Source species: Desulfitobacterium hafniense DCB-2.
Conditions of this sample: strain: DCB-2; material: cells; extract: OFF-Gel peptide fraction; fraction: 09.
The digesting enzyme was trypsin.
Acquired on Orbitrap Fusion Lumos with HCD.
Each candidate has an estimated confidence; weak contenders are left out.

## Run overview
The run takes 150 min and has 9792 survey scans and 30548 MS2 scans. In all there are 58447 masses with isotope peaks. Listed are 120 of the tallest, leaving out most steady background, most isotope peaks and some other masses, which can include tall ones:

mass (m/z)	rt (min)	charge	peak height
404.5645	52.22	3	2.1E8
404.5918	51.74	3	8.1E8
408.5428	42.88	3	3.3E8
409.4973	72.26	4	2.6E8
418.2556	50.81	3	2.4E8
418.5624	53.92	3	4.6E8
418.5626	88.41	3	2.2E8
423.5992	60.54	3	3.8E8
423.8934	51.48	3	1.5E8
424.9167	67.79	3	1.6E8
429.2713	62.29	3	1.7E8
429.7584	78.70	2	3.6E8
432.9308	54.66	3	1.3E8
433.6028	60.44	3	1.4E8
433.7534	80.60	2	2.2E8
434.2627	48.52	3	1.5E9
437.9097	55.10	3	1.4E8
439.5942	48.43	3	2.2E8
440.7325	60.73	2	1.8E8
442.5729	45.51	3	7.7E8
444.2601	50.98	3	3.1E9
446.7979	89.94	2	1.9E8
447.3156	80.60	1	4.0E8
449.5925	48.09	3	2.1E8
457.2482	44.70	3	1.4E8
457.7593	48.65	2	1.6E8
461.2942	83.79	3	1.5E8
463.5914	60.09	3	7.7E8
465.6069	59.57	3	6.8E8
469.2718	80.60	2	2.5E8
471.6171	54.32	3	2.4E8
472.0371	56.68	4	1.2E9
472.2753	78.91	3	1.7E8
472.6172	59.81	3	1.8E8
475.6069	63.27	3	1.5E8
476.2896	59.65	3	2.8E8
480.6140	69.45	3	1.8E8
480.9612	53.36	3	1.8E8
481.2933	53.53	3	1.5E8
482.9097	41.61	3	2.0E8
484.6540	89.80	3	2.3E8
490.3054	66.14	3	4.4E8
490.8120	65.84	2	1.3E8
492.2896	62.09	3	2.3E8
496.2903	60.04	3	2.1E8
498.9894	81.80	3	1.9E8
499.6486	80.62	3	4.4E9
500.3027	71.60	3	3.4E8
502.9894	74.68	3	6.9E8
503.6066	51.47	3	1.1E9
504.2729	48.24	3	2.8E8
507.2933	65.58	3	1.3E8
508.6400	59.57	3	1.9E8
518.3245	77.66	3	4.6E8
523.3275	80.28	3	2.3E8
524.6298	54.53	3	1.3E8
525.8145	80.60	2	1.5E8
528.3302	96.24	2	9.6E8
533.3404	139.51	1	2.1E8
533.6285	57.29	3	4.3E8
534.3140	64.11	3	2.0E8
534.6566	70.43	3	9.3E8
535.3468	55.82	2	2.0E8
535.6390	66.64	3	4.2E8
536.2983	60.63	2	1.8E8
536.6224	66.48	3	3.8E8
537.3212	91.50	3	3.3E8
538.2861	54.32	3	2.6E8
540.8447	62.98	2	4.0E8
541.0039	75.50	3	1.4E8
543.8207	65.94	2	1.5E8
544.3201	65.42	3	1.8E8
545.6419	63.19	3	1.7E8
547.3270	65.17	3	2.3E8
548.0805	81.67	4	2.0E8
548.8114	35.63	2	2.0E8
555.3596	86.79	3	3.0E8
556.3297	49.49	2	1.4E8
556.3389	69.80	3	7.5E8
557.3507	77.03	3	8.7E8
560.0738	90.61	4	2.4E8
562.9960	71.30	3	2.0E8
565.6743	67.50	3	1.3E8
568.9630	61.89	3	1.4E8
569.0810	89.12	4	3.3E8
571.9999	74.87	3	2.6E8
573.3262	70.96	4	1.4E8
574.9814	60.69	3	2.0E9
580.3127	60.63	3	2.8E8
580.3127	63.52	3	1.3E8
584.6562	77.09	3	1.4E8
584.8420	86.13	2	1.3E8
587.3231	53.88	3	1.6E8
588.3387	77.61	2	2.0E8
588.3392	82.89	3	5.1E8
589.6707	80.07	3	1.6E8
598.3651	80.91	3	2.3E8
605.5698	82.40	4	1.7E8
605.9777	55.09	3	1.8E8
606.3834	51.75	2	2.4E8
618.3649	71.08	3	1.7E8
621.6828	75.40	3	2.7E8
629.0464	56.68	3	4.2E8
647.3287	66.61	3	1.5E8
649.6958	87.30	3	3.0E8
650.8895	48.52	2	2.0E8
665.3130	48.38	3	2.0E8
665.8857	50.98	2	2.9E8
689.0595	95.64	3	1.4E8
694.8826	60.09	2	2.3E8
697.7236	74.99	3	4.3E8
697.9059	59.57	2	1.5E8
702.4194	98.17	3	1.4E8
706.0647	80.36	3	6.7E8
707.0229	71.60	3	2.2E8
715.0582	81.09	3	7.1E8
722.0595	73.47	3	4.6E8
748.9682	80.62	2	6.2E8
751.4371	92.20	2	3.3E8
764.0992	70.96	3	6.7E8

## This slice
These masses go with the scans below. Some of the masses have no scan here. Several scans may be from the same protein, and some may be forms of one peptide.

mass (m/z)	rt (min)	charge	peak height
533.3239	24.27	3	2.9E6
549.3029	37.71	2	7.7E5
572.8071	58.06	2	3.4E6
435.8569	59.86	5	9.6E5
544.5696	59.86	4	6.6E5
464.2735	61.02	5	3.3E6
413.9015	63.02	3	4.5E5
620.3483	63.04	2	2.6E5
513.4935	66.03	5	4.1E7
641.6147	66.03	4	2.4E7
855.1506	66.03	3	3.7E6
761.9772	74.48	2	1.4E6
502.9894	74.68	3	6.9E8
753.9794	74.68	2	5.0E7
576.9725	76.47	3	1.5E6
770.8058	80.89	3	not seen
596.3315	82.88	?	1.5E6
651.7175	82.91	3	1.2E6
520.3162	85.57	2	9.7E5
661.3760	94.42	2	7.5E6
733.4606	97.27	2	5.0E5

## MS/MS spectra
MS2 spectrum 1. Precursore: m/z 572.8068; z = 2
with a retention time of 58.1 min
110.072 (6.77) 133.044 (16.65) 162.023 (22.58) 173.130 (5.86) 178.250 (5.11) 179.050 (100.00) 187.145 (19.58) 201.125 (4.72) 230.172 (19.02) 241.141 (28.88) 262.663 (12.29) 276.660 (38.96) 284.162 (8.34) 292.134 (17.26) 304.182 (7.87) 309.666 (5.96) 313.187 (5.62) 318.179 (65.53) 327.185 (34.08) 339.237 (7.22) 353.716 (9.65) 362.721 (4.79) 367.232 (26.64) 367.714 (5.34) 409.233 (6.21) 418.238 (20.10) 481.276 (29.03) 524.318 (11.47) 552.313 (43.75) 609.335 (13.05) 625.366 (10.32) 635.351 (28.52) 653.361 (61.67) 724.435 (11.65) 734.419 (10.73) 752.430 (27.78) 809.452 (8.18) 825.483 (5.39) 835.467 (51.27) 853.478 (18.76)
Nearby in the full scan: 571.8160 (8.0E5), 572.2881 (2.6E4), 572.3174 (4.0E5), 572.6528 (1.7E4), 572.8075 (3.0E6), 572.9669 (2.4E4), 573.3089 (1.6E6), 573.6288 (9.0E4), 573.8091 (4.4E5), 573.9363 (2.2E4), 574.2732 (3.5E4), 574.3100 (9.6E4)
Peaks accounted for: y1 179.050 | y2 292.134 | b1 367.232 | b2 481.276 | b3 552.313 | b4 653.361 | b4^2 327.185 | b5 752.430 | b6 853.478 | b4-18 635.351 | b4-18^2 318.179 | b5-18 734.419 | b5-18^2 367.714 | b6-18 835.467 | b6-18^2 418.238 | a1 339.237 | a3 524.318 | a4 625.366 | a5 724.435 | a6 825.483 | int. TV-28 173.130 | int. TV 201.125 | immonium H 110.072 | immonium C(cam) 133.044 | cleaved tag 230.172
Likeliest peptide: (tmt)-HNATVTIC(cam) [very high]

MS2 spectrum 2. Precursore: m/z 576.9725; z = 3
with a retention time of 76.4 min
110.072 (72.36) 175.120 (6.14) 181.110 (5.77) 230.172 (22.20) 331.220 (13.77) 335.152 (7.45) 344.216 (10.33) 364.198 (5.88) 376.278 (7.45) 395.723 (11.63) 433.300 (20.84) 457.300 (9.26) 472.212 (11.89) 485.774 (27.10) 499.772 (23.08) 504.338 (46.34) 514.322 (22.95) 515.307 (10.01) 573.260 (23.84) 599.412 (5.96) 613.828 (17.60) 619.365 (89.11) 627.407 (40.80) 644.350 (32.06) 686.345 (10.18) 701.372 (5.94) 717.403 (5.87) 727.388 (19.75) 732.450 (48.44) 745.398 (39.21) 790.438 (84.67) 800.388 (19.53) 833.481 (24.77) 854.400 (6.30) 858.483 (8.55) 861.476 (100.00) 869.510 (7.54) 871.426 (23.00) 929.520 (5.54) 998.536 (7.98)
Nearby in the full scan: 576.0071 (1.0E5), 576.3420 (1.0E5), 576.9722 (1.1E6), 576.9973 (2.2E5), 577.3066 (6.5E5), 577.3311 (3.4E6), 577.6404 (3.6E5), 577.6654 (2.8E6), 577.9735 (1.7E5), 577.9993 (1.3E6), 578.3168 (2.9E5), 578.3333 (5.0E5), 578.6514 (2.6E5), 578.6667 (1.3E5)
Peaks accounted for: y1 175.120 | y2 335.152 | y3 472.212 | y4 573.260 | y5 686.345 | y6 800.388 | y7 871.426 | b1 331.220 | b3 515.307 | b4 644.350 | b5 745.398 | b6 858.483 | b7 929.520 | y7-17 854.400 | b5-18 727.388 | a5 717.403 | immonium H 110.072 | cleaved tag 230.172
Likeliest peptide: (tmt)-TPSQ(deam)TLANLTHC(cam)R [very high]

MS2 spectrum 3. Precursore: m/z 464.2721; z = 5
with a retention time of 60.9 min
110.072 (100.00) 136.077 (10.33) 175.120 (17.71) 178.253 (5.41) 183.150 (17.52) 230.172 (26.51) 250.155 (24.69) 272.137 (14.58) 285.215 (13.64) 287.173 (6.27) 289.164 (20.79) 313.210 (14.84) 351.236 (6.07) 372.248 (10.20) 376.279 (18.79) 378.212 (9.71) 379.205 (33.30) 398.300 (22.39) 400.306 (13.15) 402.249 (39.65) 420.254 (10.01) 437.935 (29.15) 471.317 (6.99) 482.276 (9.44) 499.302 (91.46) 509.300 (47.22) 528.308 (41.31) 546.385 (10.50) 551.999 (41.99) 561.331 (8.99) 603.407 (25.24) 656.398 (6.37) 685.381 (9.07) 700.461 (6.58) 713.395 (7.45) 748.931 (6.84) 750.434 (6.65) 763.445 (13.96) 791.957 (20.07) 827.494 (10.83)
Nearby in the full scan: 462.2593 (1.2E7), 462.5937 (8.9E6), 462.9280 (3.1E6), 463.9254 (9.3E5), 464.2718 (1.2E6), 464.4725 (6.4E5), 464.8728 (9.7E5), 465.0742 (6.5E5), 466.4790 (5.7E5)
Peaks accounted for: y1 175.120 | y2 289.164 | y3 402.249 | y4 499.302 | y4^2 250.155 | b2 372.248 | b3 471.317 | b6^2 420.254 | b8^2 656.398 | b8^3 437.935 | b10^2 763.445 | b10^3 509.300 | b11^2 791.957 | b11^3 528.308 | b12^3 561.331 | y2-17 272.137 | y4-17 482.276 | int. PDK(tmt)D 685.381 | immonium H 110.072 | cleaved tag 230.172
Likeliest peptide: (tmt)-AAVRPDK(tmt)DVDGVHPINR [very high]

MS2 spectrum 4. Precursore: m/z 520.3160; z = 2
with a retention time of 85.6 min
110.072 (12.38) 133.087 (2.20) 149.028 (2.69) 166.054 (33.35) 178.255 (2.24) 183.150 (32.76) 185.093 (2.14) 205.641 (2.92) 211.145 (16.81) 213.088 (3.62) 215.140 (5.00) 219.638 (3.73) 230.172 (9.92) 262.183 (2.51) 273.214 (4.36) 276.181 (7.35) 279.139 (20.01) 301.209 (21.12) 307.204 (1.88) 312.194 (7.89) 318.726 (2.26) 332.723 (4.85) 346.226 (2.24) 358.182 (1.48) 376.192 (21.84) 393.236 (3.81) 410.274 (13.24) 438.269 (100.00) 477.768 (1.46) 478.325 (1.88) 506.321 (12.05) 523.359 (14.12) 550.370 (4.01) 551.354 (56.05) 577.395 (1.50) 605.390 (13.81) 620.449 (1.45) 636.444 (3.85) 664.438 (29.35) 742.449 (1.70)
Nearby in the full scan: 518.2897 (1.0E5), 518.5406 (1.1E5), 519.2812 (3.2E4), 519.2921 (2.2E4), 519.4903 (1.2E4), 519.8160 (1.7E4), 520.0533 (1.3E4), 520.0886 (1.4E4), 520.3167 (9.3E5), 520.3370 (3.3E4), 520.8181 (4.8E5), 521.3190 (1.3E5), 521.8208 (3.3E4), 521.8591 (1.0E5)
Peaks accounted for: y1 166.054 | y2 279.139 | y3 376.192 | b1 301.209 | b2 438.269 | b3 551.354 | b4 664.438 | b4^2 332.723 | y2-64 215.140 | y3-64 312.194 | y3-18 358.182 | a1 273.214 | a2 410.274 | a3 523.359 | a4 636.444 | int. LP-28 183.150 | int. LP 211.145 | immonium H 110.072 | cleaved tag 230.172
Likeliest peptide: (tmt)-AHILPLM(ox) [very high]

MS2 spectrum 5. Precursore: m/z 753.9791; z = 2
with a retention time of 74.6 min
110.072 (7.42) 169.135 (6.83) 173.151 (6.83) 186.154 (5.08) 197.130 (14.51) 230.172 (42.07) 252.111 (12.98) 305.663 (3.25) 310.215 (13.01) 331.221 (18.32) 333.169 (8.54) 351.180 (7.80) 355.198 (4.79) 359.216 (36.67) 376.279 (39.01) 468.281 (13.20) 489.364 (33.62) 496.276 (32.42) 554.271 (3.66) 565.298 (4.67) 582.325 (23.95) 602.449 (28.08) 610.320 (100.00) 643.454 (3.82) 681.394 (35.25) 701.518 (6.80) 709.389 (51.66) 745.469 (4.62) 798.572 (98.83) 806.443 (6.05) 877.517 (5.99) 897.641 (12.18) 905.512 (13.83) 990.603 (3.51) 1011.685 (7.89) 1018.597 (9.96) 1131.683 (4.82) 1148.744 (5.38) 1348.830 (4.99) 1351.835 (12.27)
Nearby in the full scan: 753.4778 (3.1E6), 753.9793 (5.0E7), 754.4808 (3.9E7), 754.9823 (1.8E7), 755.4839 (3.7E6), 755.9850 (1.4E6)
Peaks accounted for: y1 376.279 | y2 489.364 | y3 602.449 | y4 701.518 | y5 798.572 | y6 897.641 | y7 1011.685 | y8 1148.744 | b1 359.216 | b2 496.276 | b3 610.320 | b4 709.389 | b4^2 355.198 | b5 806.443 | b6 905.512 | b7 1018.597 | b8 1131.683 | a1 331.221 | a2 468.281 | a3 582.325 | a4 681.394 | a6 877.517 | a7 990.603 | precursor-17^2 745.469 | int. VP-28 169.135 | int. VP 197.130 | int. HN 252.111 | int. PVI 310.215 | int. HNV 351.180 | immonium H 110.072 | cleaved tag 230.172
Likeliest peptide: (tmt)-EHNVPVIIK(tmt) [very high]

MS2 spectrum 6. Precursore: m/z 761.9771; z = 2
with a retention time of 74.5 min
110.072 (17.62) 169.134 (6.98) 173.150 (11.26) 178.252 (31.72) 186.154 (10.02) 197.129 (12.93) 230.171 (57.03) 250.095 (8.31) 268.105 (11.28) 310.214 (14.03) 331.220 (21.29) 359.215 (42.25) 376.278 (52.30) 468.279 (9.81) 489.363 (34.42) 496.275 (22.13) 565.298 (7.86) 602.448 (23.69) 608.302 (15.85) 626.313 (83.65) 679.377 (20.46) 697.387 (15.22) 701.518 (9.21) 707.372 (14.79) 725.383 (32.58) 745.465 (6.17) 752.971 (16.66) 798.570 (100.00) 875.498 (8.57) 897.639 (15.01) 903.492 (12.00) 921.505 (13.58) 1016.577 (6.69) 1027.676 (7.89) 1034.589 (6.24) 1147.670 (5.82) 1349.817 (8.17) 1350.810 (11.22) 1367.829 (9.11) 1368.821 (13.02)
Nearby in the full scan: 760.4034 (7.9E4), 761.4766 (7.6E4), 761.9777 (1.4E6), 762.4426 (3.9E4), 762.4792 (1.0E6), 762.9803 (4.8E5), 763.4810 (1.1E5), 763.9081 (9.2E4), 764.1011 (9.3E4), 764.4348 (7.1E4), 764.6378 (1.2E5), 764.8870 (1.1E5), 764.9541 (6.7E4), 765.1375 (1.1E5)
Peaks accounted for: no ion series assigned
Likeliest peptide: unassigned

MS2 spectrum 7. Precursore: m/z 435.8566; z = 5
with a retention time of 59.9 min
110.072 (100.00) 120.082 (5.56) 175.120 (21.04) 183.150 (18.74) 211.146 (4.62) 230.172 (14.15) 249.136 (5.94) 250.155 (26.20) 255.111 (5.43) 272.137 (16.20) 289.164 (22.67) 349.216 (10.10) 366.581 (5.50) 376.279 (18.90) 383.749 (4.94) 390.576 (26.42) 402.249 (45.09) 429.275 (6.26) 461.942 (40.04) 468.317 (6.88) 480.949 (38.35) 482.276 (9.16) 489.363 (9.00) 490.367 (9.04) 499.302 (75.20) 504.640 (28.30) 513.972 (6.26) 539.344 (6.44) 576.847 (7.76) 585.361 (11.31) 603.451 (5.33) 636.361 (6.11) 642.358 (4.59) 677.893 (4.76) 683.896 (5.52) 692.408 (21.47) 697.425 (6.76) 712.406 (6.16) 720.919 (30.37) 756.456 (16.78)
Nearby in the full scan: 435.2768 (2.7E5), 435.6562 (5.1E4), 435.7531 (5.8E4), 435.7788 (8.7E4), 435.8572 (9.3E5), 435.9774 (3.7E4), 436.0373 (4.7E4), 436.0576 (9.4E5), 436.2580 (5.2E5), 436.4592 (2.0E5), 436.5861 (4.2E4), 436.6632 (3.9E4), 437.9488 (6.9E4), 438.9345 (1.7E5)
Against scan 3, the neutral mass is about 142.08 Da lighter. Recurring here: that scan's y1, y2, y3, y4 and y4^2. Shifted by that mass, divided by the ion's charge: scan 3's b6^2 to 349.216 (b4^2 here), b8^2 to 585.361 (b6^2 here), b8^3 to 390.576 (b6^3 here), b10^2 to 692.408 (b8^2 here), b10^3 to 461.942 (b8^3 here).
Peaks accounted for: y1 175.120 | y2 289.164 | y3 402.249 | y4 499.302 | y4^2 250.155 | y5 636.361 | b4 697.425 | b4^2 349.216 | b6^2 585.361 | b6^3 390.576 | b8^2 692.408 | b8^3 461.942 | b9^2 720.919 | b9^3 480.949 | b10^3 513.972 | y2-17 272.137 | y4-17 482.276 | b2-17 468.317 | b6-17^2 576.847 | b8-17^2 683.896 | b9-17^2 712.406 | int. PI-28 183.150 | int. PI 211.146 | immonium H 110.072 | cleaved tag 230.172
Likeliest peptide: (tmt)-VRPDK(tmt)DVDGVHPINR [very high]

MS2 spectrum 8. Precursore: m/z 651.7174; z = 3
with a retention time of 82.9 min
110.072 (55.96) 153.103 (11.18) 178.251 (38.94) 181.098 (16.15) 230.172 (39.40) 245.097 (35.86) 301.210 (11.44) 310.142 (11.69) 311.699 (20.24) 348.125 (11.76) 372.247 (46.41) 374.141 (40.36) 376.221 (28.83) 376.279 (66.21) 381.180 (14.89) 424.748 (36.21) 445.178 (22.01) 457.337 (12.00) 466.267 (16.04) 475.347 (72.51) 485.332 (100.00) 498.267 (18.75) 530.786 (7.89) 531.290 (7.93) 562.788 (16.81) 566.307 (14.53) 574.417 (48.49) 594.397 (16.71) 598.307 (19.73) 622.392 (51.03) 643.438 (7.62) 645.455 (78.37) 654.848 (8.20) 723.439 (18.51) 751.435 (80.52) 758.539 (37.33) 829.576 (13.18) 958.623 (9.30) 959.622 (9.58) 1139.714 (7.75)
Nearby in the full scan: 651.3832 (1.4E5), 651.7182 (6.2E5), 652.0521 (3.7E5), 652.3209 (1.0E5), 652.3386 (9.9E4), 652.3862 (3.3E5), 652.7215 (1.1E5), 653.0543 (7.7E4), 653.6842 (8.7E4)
Peaks accounted for: y1 376.279 | y2 475.347 | y3 574.417 | y4 645.455 | y5 758.539 | y6 829.576 | y7 958.623 | b1 301.210 | b2 372.247 | b3 485.332 | b4 622.392 | b4^2 311.699 | b5 751.435 | b5^2 376.221 | b6^2 424.748 | b7^2 498.267 | b8^2 562.788 | b9^2 598.307 | b10^2 654.848 | a3 457.337 | a4 594.397 | a5 723.439 | int. PM(ox) 245.097 | int. M(ox)EA 348.125 | int. EPM(ox) 374.141 | int. PM(ox)EA 445.178 | immonium H 110.072 | cleaved tag 230.172 | y7 isotope 959.622
Likeliest peptide: (tmt)-AALHEPM(ox)EALAVVK(tmt) [very high]

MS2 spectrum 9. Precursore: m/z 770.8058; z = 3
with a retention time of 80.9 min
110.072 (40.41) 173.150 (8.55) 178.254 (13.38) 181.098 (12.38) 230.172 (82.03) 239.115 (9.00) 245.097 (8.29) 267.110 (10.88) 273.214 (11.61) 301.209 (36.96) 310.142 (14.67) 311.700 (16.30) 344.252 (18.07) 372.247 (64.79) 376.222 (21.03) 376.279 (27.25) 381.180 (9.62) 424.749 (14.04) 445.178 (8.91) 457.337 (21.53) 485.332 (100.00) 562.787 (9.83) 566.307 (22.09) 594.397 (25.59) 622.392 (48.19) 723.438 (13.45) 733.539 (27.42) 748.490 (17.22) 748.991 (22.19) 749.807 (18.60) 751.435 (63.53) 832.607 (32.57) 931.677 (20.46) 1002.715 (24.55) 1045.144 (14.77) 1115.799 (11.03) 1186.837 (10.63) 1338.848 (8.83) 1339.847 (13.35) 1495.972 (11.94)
Compared with scan 8, the neutral mass is about 357.27 Da heavier. Shared peaks include that scan's b3, b4, b4^2, b5, b5^2, b6^2, b8^2 and y1. Shifted by that mass: that scan's y2 to 832.607 (y3 here), y3 to 931.677 (y4 here), y4 to 1002.715 (y5 here), y5 to 1115.799 (y6 here), y6 to 1186.837 (y7 here).
Peaks accounted for: y1 376.279 | y2 733.539 | y3 832.607 | y4 931.677 | y5 1002.715 | y6 1115.799 | y7 1186.837 | b1 301.209 | b2 372.247 | b3 485.332 | b4 622.392 | b4^2 311.700 | b5 751.435 | b5^2 376.222 | b6^2 424.749 | b8^2 562.787 | y10-64 1495.972 | a1 273.214 | a2 344.252 | a3 457.337 | a4 594.397 | a5 723.438 | int. HE-28 239.115 | int. PM(ox) 245.097 | int. HE 267.110 | int. PM(ox)EA 445.178 | immonium H 110.072 | cleaved tag 230.172
Likeliest peptide: (tmt)-AALHEPM(ox)EALAVVK(tmt)K(tmt) [very high]

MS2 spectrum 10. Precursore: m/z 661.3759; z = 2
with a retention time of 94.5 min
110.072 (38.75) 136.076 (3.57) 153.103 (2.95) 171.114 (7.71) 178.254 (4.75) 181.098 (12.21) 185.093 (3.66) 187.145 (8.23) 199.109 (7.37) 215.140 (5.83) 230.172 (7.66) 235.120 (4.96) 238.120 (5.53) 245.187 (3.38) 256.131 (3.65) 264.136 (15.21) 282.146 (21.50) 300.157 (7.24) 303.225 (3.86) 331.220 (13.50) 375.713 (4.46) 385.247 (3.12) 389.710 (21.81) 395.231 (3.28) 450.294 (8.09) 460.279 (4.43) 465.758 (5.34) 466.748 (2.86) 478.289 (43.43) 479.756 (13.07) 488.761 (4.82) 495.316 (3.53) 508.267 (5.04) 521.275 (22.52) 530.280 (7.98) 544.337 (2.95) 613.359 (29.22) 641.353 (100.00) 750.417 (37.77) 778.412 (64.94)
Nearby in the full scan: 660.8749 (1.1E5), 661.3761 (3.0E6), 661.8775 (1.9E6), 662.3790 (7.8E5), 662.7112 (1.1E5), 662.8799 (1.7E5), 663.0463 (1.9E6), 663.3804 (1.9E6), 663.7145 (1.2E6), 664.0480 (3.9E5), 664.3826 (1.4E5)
Peaks accounted for: y2 245.187 | y5 544.337 | b1 331.220 | b2 478.289 | b3 641.353 | b4 778.412 | b4^2 389.710 | b6^2 488.761 | b2-18 460.279 | b6-18^2 479.756 | b7-18^2 530.280 | a1 303.225 | a2 450.294 | a3 613.359 | a4 750.417 | int. PT-28 171.114 | int. PT-18 181.098 | int. TL-28 187.145 | int. PT 199.109 | int. TL 215.140 | int. HP 235.120 | int. PTT-18 282.146 | int. PTT 300.157 | immonium H 110.072 | immonium Y 136.076 | cleaved tag 230.172
Likeliest peptide: (tmt)-TFYHPTTLL [very high]

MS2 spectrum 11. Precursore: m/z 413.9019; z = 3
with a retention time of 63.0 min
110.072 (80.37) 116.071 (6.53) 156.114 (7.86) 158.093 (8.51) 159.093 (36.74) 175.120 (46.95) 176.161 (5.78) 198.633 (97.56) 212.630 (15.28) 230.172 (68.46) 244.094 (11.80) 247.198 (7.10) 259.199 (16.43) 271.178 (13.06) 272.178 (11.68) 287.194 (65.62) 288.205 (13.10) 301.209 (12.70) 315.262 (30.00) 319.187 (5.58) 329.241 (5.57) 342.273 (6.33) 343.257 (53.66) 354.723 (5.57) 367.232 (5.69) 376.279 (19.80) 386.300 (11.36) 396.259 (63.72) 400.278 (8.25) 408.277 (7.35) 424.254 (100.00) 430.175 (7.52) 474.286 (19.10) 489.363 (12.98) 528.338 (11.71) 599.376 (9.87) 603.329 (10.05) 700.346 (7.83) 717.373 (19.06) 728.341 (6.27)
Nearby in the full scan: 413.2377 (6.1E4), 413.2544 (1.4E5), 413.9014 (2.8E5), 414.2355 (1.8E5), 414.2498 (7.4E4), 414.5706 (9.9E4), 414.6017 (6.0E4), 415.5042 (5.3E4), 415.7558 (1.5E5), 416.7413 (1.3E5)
Peaks accounted for: y1 175.120 | y2 288.205 | y3 474.286 | y4 603.329 | y5 717.373 | b1 287.194 | b2 424.254 | b2^2 212.630 | b4^2 319.187 | y1-17 158.093 | y2-17 271.178 | y5-17 700.346 | a1 259.199 | a2 396.259 | int. NE 244.094 | int. NEW 430.175 | immonium H 110.072 | immonium W 159.093 | cleaved tag 230.172
Likeliest peptide: (tmt)-GHVNEWIR [very high]

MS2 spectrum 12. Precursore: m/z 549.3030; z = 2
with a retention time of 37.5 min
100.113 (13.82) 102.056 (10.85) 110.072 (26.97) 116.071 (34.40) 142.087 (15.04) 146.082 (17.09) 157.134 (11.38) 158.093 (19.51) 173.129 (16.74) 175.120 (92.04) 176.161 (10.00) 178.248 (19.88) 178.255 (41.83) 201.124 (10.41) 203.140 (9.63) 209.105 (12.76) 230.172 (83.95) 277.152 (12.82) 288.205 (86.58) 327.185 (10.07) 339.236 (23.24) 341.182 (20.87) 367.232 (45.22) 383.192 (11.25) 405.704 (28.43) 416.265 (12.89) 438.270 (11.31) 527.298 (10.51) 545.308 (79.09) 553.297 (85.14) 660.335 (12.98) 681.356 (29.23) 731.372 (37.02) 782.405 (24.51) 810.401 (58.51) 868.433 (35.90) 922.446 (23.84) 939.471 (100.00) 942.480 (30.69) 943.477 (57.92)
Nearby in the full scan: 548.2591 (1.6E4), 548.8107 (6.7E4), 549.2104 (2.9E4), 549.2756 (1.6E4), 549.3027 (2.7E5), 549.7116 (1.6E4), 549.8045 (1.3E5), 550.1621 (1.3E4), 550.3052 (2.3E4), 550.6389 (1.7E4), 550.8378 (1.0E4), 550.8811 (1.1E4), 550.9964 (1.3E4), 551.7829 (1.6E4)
Peaks accounted for: y1 175.120 | y2 288.205 | y4 545.308 | y5 660.335 | y6 731.372 | b1 367.232 | b2 438.270 | b3 553.297 | b4 681.356 | b4^2 341.182 | b5 810.401 | b5^2 405.704 | y1-17 158.093 | y4-18 527.298 | a1 339.236 | a5 782.405 | immonium H 110.072 | cleaved tag 230.172
Likeliest peptide: (tmt)-HADQQ(deam)IR [high]

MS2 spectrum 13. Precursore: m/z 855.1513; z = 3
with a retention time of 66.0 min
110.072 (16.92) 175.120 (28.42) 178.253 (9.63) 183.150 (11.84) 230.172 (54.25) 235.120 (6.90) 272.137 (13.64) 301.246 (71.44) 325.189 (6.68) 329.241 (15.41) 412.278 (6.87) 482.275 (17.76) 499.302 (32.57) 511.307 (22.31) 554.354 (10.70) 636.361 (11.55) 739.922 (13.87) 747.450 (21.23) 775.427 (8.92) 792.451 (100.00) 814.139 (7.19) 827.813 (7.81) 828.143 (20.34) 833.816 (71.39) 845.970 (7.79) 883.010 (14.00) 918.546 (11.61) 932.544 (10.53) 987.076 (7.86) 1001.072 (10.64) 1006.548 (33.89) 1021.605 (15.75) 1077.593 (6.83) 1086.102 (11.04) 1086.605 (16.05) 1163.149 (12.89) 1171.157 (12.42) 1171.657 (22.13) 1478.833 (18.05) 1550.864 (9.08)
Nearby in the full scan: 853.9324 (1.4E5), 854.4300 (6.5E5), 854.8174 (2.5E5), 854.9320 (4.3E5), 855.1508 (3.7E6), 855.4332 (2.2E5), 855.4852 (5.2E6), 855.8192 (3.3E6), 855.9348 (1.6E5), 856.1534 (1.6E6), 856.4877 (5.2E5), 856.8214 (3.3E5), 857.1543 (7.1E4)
Compared with scan 7, the neutral mass is about 388.19 Da heavier. The peaks in common include scan 7's y1, y4 and y5.
Peaks accounted for: y1 175.120 | y4 499.302 | y5 636.361 | y7 792.451 | y9 1006.548 | y11 1478.833 | y11^2 739.922 | y13^2 845.970 | b1 329.241 | y2-17 272.137 | y4-17 482.275 | y7-17 775.427 | b2-64 412.278 | b4-64 554.354 | b8-64 1021.605 | a1 301.246 | precursor-64^3 833.816 | int. HP 235.120 | int. PIN 325.189 | immonium H 110.072 | cleaved tag 230.172
Likeliest peptide: (tmt)-VM(ox)AAVRPDK(tmt)DVDGVHPINR [high]

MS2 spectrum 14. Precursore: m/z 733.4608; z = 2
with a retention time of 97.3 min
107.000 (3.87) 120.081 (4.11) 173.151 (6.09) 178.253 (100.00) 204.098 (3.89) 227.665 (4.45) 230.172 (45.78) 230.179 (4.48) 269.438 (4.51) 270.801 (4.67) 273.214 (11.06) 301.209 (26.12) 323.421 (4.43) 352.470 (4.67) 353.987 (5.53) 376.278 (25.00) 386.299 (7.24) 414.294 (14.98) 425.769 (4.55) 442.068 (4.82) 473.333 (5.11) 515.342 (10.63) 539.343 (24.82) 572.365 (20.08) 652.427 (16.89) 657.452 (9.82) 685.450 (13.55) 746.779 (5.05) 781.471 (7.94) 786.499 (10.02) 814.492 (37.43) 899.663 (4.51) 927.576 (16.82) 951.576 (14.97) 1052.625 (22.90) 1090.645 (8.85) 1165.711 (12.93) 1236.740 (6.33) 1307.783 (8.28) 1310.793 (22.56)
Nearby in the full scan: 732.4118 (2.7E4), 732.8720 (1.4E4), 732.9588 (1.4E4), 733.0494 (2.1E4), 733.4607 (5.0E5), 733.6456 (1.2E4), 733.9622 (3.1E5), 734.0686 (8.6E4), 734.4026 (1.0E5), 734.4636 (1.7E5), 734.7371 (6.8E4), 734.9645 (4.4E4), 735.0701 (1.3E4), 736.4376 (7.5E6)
Peaks accounted for: y1 376.278 | y2 539.343 | y3 652.427 | y4 781.471 | y6 951.576 | y7 1052.625 | y8 1165.711 | b1 301.209 | b2 414.294 | b3 515.342 | b4 572.365 | b5 685.450 | b6 814.492 | b7 927.576 | b8 1090.645 | a1 273.214 | a2 386.299 | a5 657.452 | a6 786.499 | cleaved tag 230.172
Likeliest peptide: (tmt)-ALTGLEIYK(tmt) [very high]

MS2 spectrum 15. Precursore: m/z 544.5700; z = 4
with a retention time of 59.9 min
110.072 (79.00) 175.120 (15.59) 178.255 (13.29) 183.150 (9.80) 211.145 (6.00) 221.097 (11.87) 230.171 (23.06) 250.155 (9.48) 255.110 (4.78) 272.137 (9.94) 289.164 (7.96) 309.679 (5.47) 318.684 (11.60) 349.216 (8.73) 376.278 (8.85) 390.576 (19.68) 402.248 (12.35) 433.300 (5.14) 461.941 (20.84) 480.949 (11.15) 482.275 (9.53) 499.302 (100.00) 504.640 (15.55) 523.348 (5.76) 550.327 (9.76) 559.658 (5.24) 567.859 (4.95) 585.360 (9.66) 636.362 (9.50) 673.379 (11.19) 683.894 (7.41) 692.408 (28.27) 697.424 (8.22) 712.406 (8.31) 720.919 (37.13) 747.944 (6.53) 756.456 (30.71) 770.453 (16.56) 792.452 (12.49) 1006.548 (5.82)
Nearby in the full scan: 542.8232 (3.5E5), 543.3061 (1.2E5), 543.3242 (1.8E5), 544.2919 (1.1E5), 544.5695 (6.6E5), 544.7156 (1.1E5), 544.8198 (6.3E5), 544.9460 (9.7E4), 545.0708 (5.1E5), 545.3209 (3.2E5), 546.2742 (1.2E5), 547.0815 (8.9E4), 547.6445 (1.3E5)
Same neutral mass as scan 7, in a different charge state and at about the same time. The peaks in common include scan 7's b9^2, b9^3, y1, y2, y3, y4, y4^2 and y5.
Peaks accounted for: y1 175.120 | y2 289.164 | y3 402.248 | y4 499.302 | y4^2 250.155 | y5 636.362 | y5^2 318.684 | y7 792.452 | y9 1006.548 | b4 697.424 | b4^2 349.216 | b6^2 585.360 | b6^3 390.576 | b8^2 692.408 | b8^3 461.941 | b9^2 720.919 | b9^3 480.949 | b10^2 770.453 | b11^3 559.658 | y2-17 272.137 | y4-17 482.275 | b8-17^2 683.894 | b9-17^2 712.406 | int. PI-28 183.150 | int. PI 211.145 | immonium H 110.072 | cleaved tag 230.171
Likeliest peptide: (tmt)-VRPDK(tmt)DVDGVHPINR [very high]

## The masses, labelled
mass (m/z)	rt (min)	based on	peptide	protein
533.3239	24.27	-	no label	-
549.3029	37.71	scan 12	(tmt)-HADQQ(deam)IR	rplA
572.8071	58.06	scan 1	(tmt)-HNATVTIC(cam)	folD2
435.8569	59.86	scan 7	(tmt)-VRPDK(tmt)DVDGVHPINR	folD2
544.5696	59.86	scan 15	(tmt)-VRPDK(tmt)DVDGVHPINR	folD2
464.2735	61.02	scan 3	(tmt)-AAVRPDK(tmt)DVDGVHPINR	folD2
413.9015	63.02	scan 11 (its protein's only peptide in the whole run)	(tmt)-GHVNEWIR	Lytic transglycosylase catalytic (B8FU87) (rests on one peptide)
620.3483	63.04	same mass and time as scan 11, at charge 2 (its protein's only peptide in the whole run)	(tmt)-GHVNEWIR	Lytic transglycosylase catalytic (B8FU87) (rests on one peptide)
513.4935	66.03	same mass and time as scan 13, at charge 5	(tmt)-VM(ox)AAVRPDK(tmt)DVDGVHPINR	folD2
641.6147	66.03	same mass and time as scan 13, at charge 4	(tmt)-VM(ox)AAVRPDK(tmt)DVDGVHPINR	folD2
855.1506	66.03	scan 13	(tmt)-VM(ox)AAVRPDK(tmt)DVDGVHPINR	folD2
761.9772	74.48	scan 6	no label	-
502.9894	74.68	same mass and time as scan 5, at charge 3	(tmt)-EHNVPVIIK(tmt)	CO dehydrogenase/acetyl-CoA synthase delta subunit, TIM barrel (B8FXA1)
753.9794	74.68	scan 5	(tmt)-EHNVPVIIK(tmt)	CO dehydrogenase/acetyl-CoA synthase delta subunit, TIM barrel (B8FXA1)
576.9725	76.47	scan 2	(tmt)-TPSQ(deam)TLANLTHC(cam)R	CO dehydrogenase/acetyl-CoA synthase delta subunit, TIM barrel (B8FXA1)
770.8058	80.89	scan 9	(tmt)-AALHEPM(ox)EALAVVK(tmt)K(tmt)	rplA
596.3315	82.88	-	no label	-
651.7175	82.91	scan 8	(tmt)-AALHEPM(ox)EALAVVK(tmt)	rplA
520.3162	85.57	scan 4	(tmt)-AHILPLM(ox)	CO dehydrogenase/acetyl-CoA synthase delta subunit, TIM barrel (B8FXA1)
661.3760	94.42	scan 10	(tmt)-TFYHPTTLL	CO dehydrogenase/acetyl-CoA synthase delta subunit, TIM barrel (B8FXA1)
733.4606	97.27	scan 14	(tmt)-ALTGLEIYK(tmt)	CO dehydrogenase/acetyl-CoA synthase delta subunit, TIM barrel (B8FXA1)

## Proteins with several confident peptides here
- Scans 1, 3, 7, 13 and 15: 4 peptides of Bifunctional protein FolD 2 (folD2, Q24UZ7). These scans cover residues 108-126 and 180-187 of its 284 residues.
- Scans 2, 4, 5, 10 and 14: 5 peptides of CO dehydrogenase/acetyl-CoA synthase delta subunit, TIM barrel (Dhaf_2796, B8FXA1). These scans cover residues 2-10, 84-92, 196-204, 234-246 and 296-302 of its 440 residues.
- Scans 8, 9 and 12: 3 peptides of Large ribosomal subunit protein uL1 (rplA, B8G1V1). These scans cover residues 18-32 and 54-60 of its 230 residues.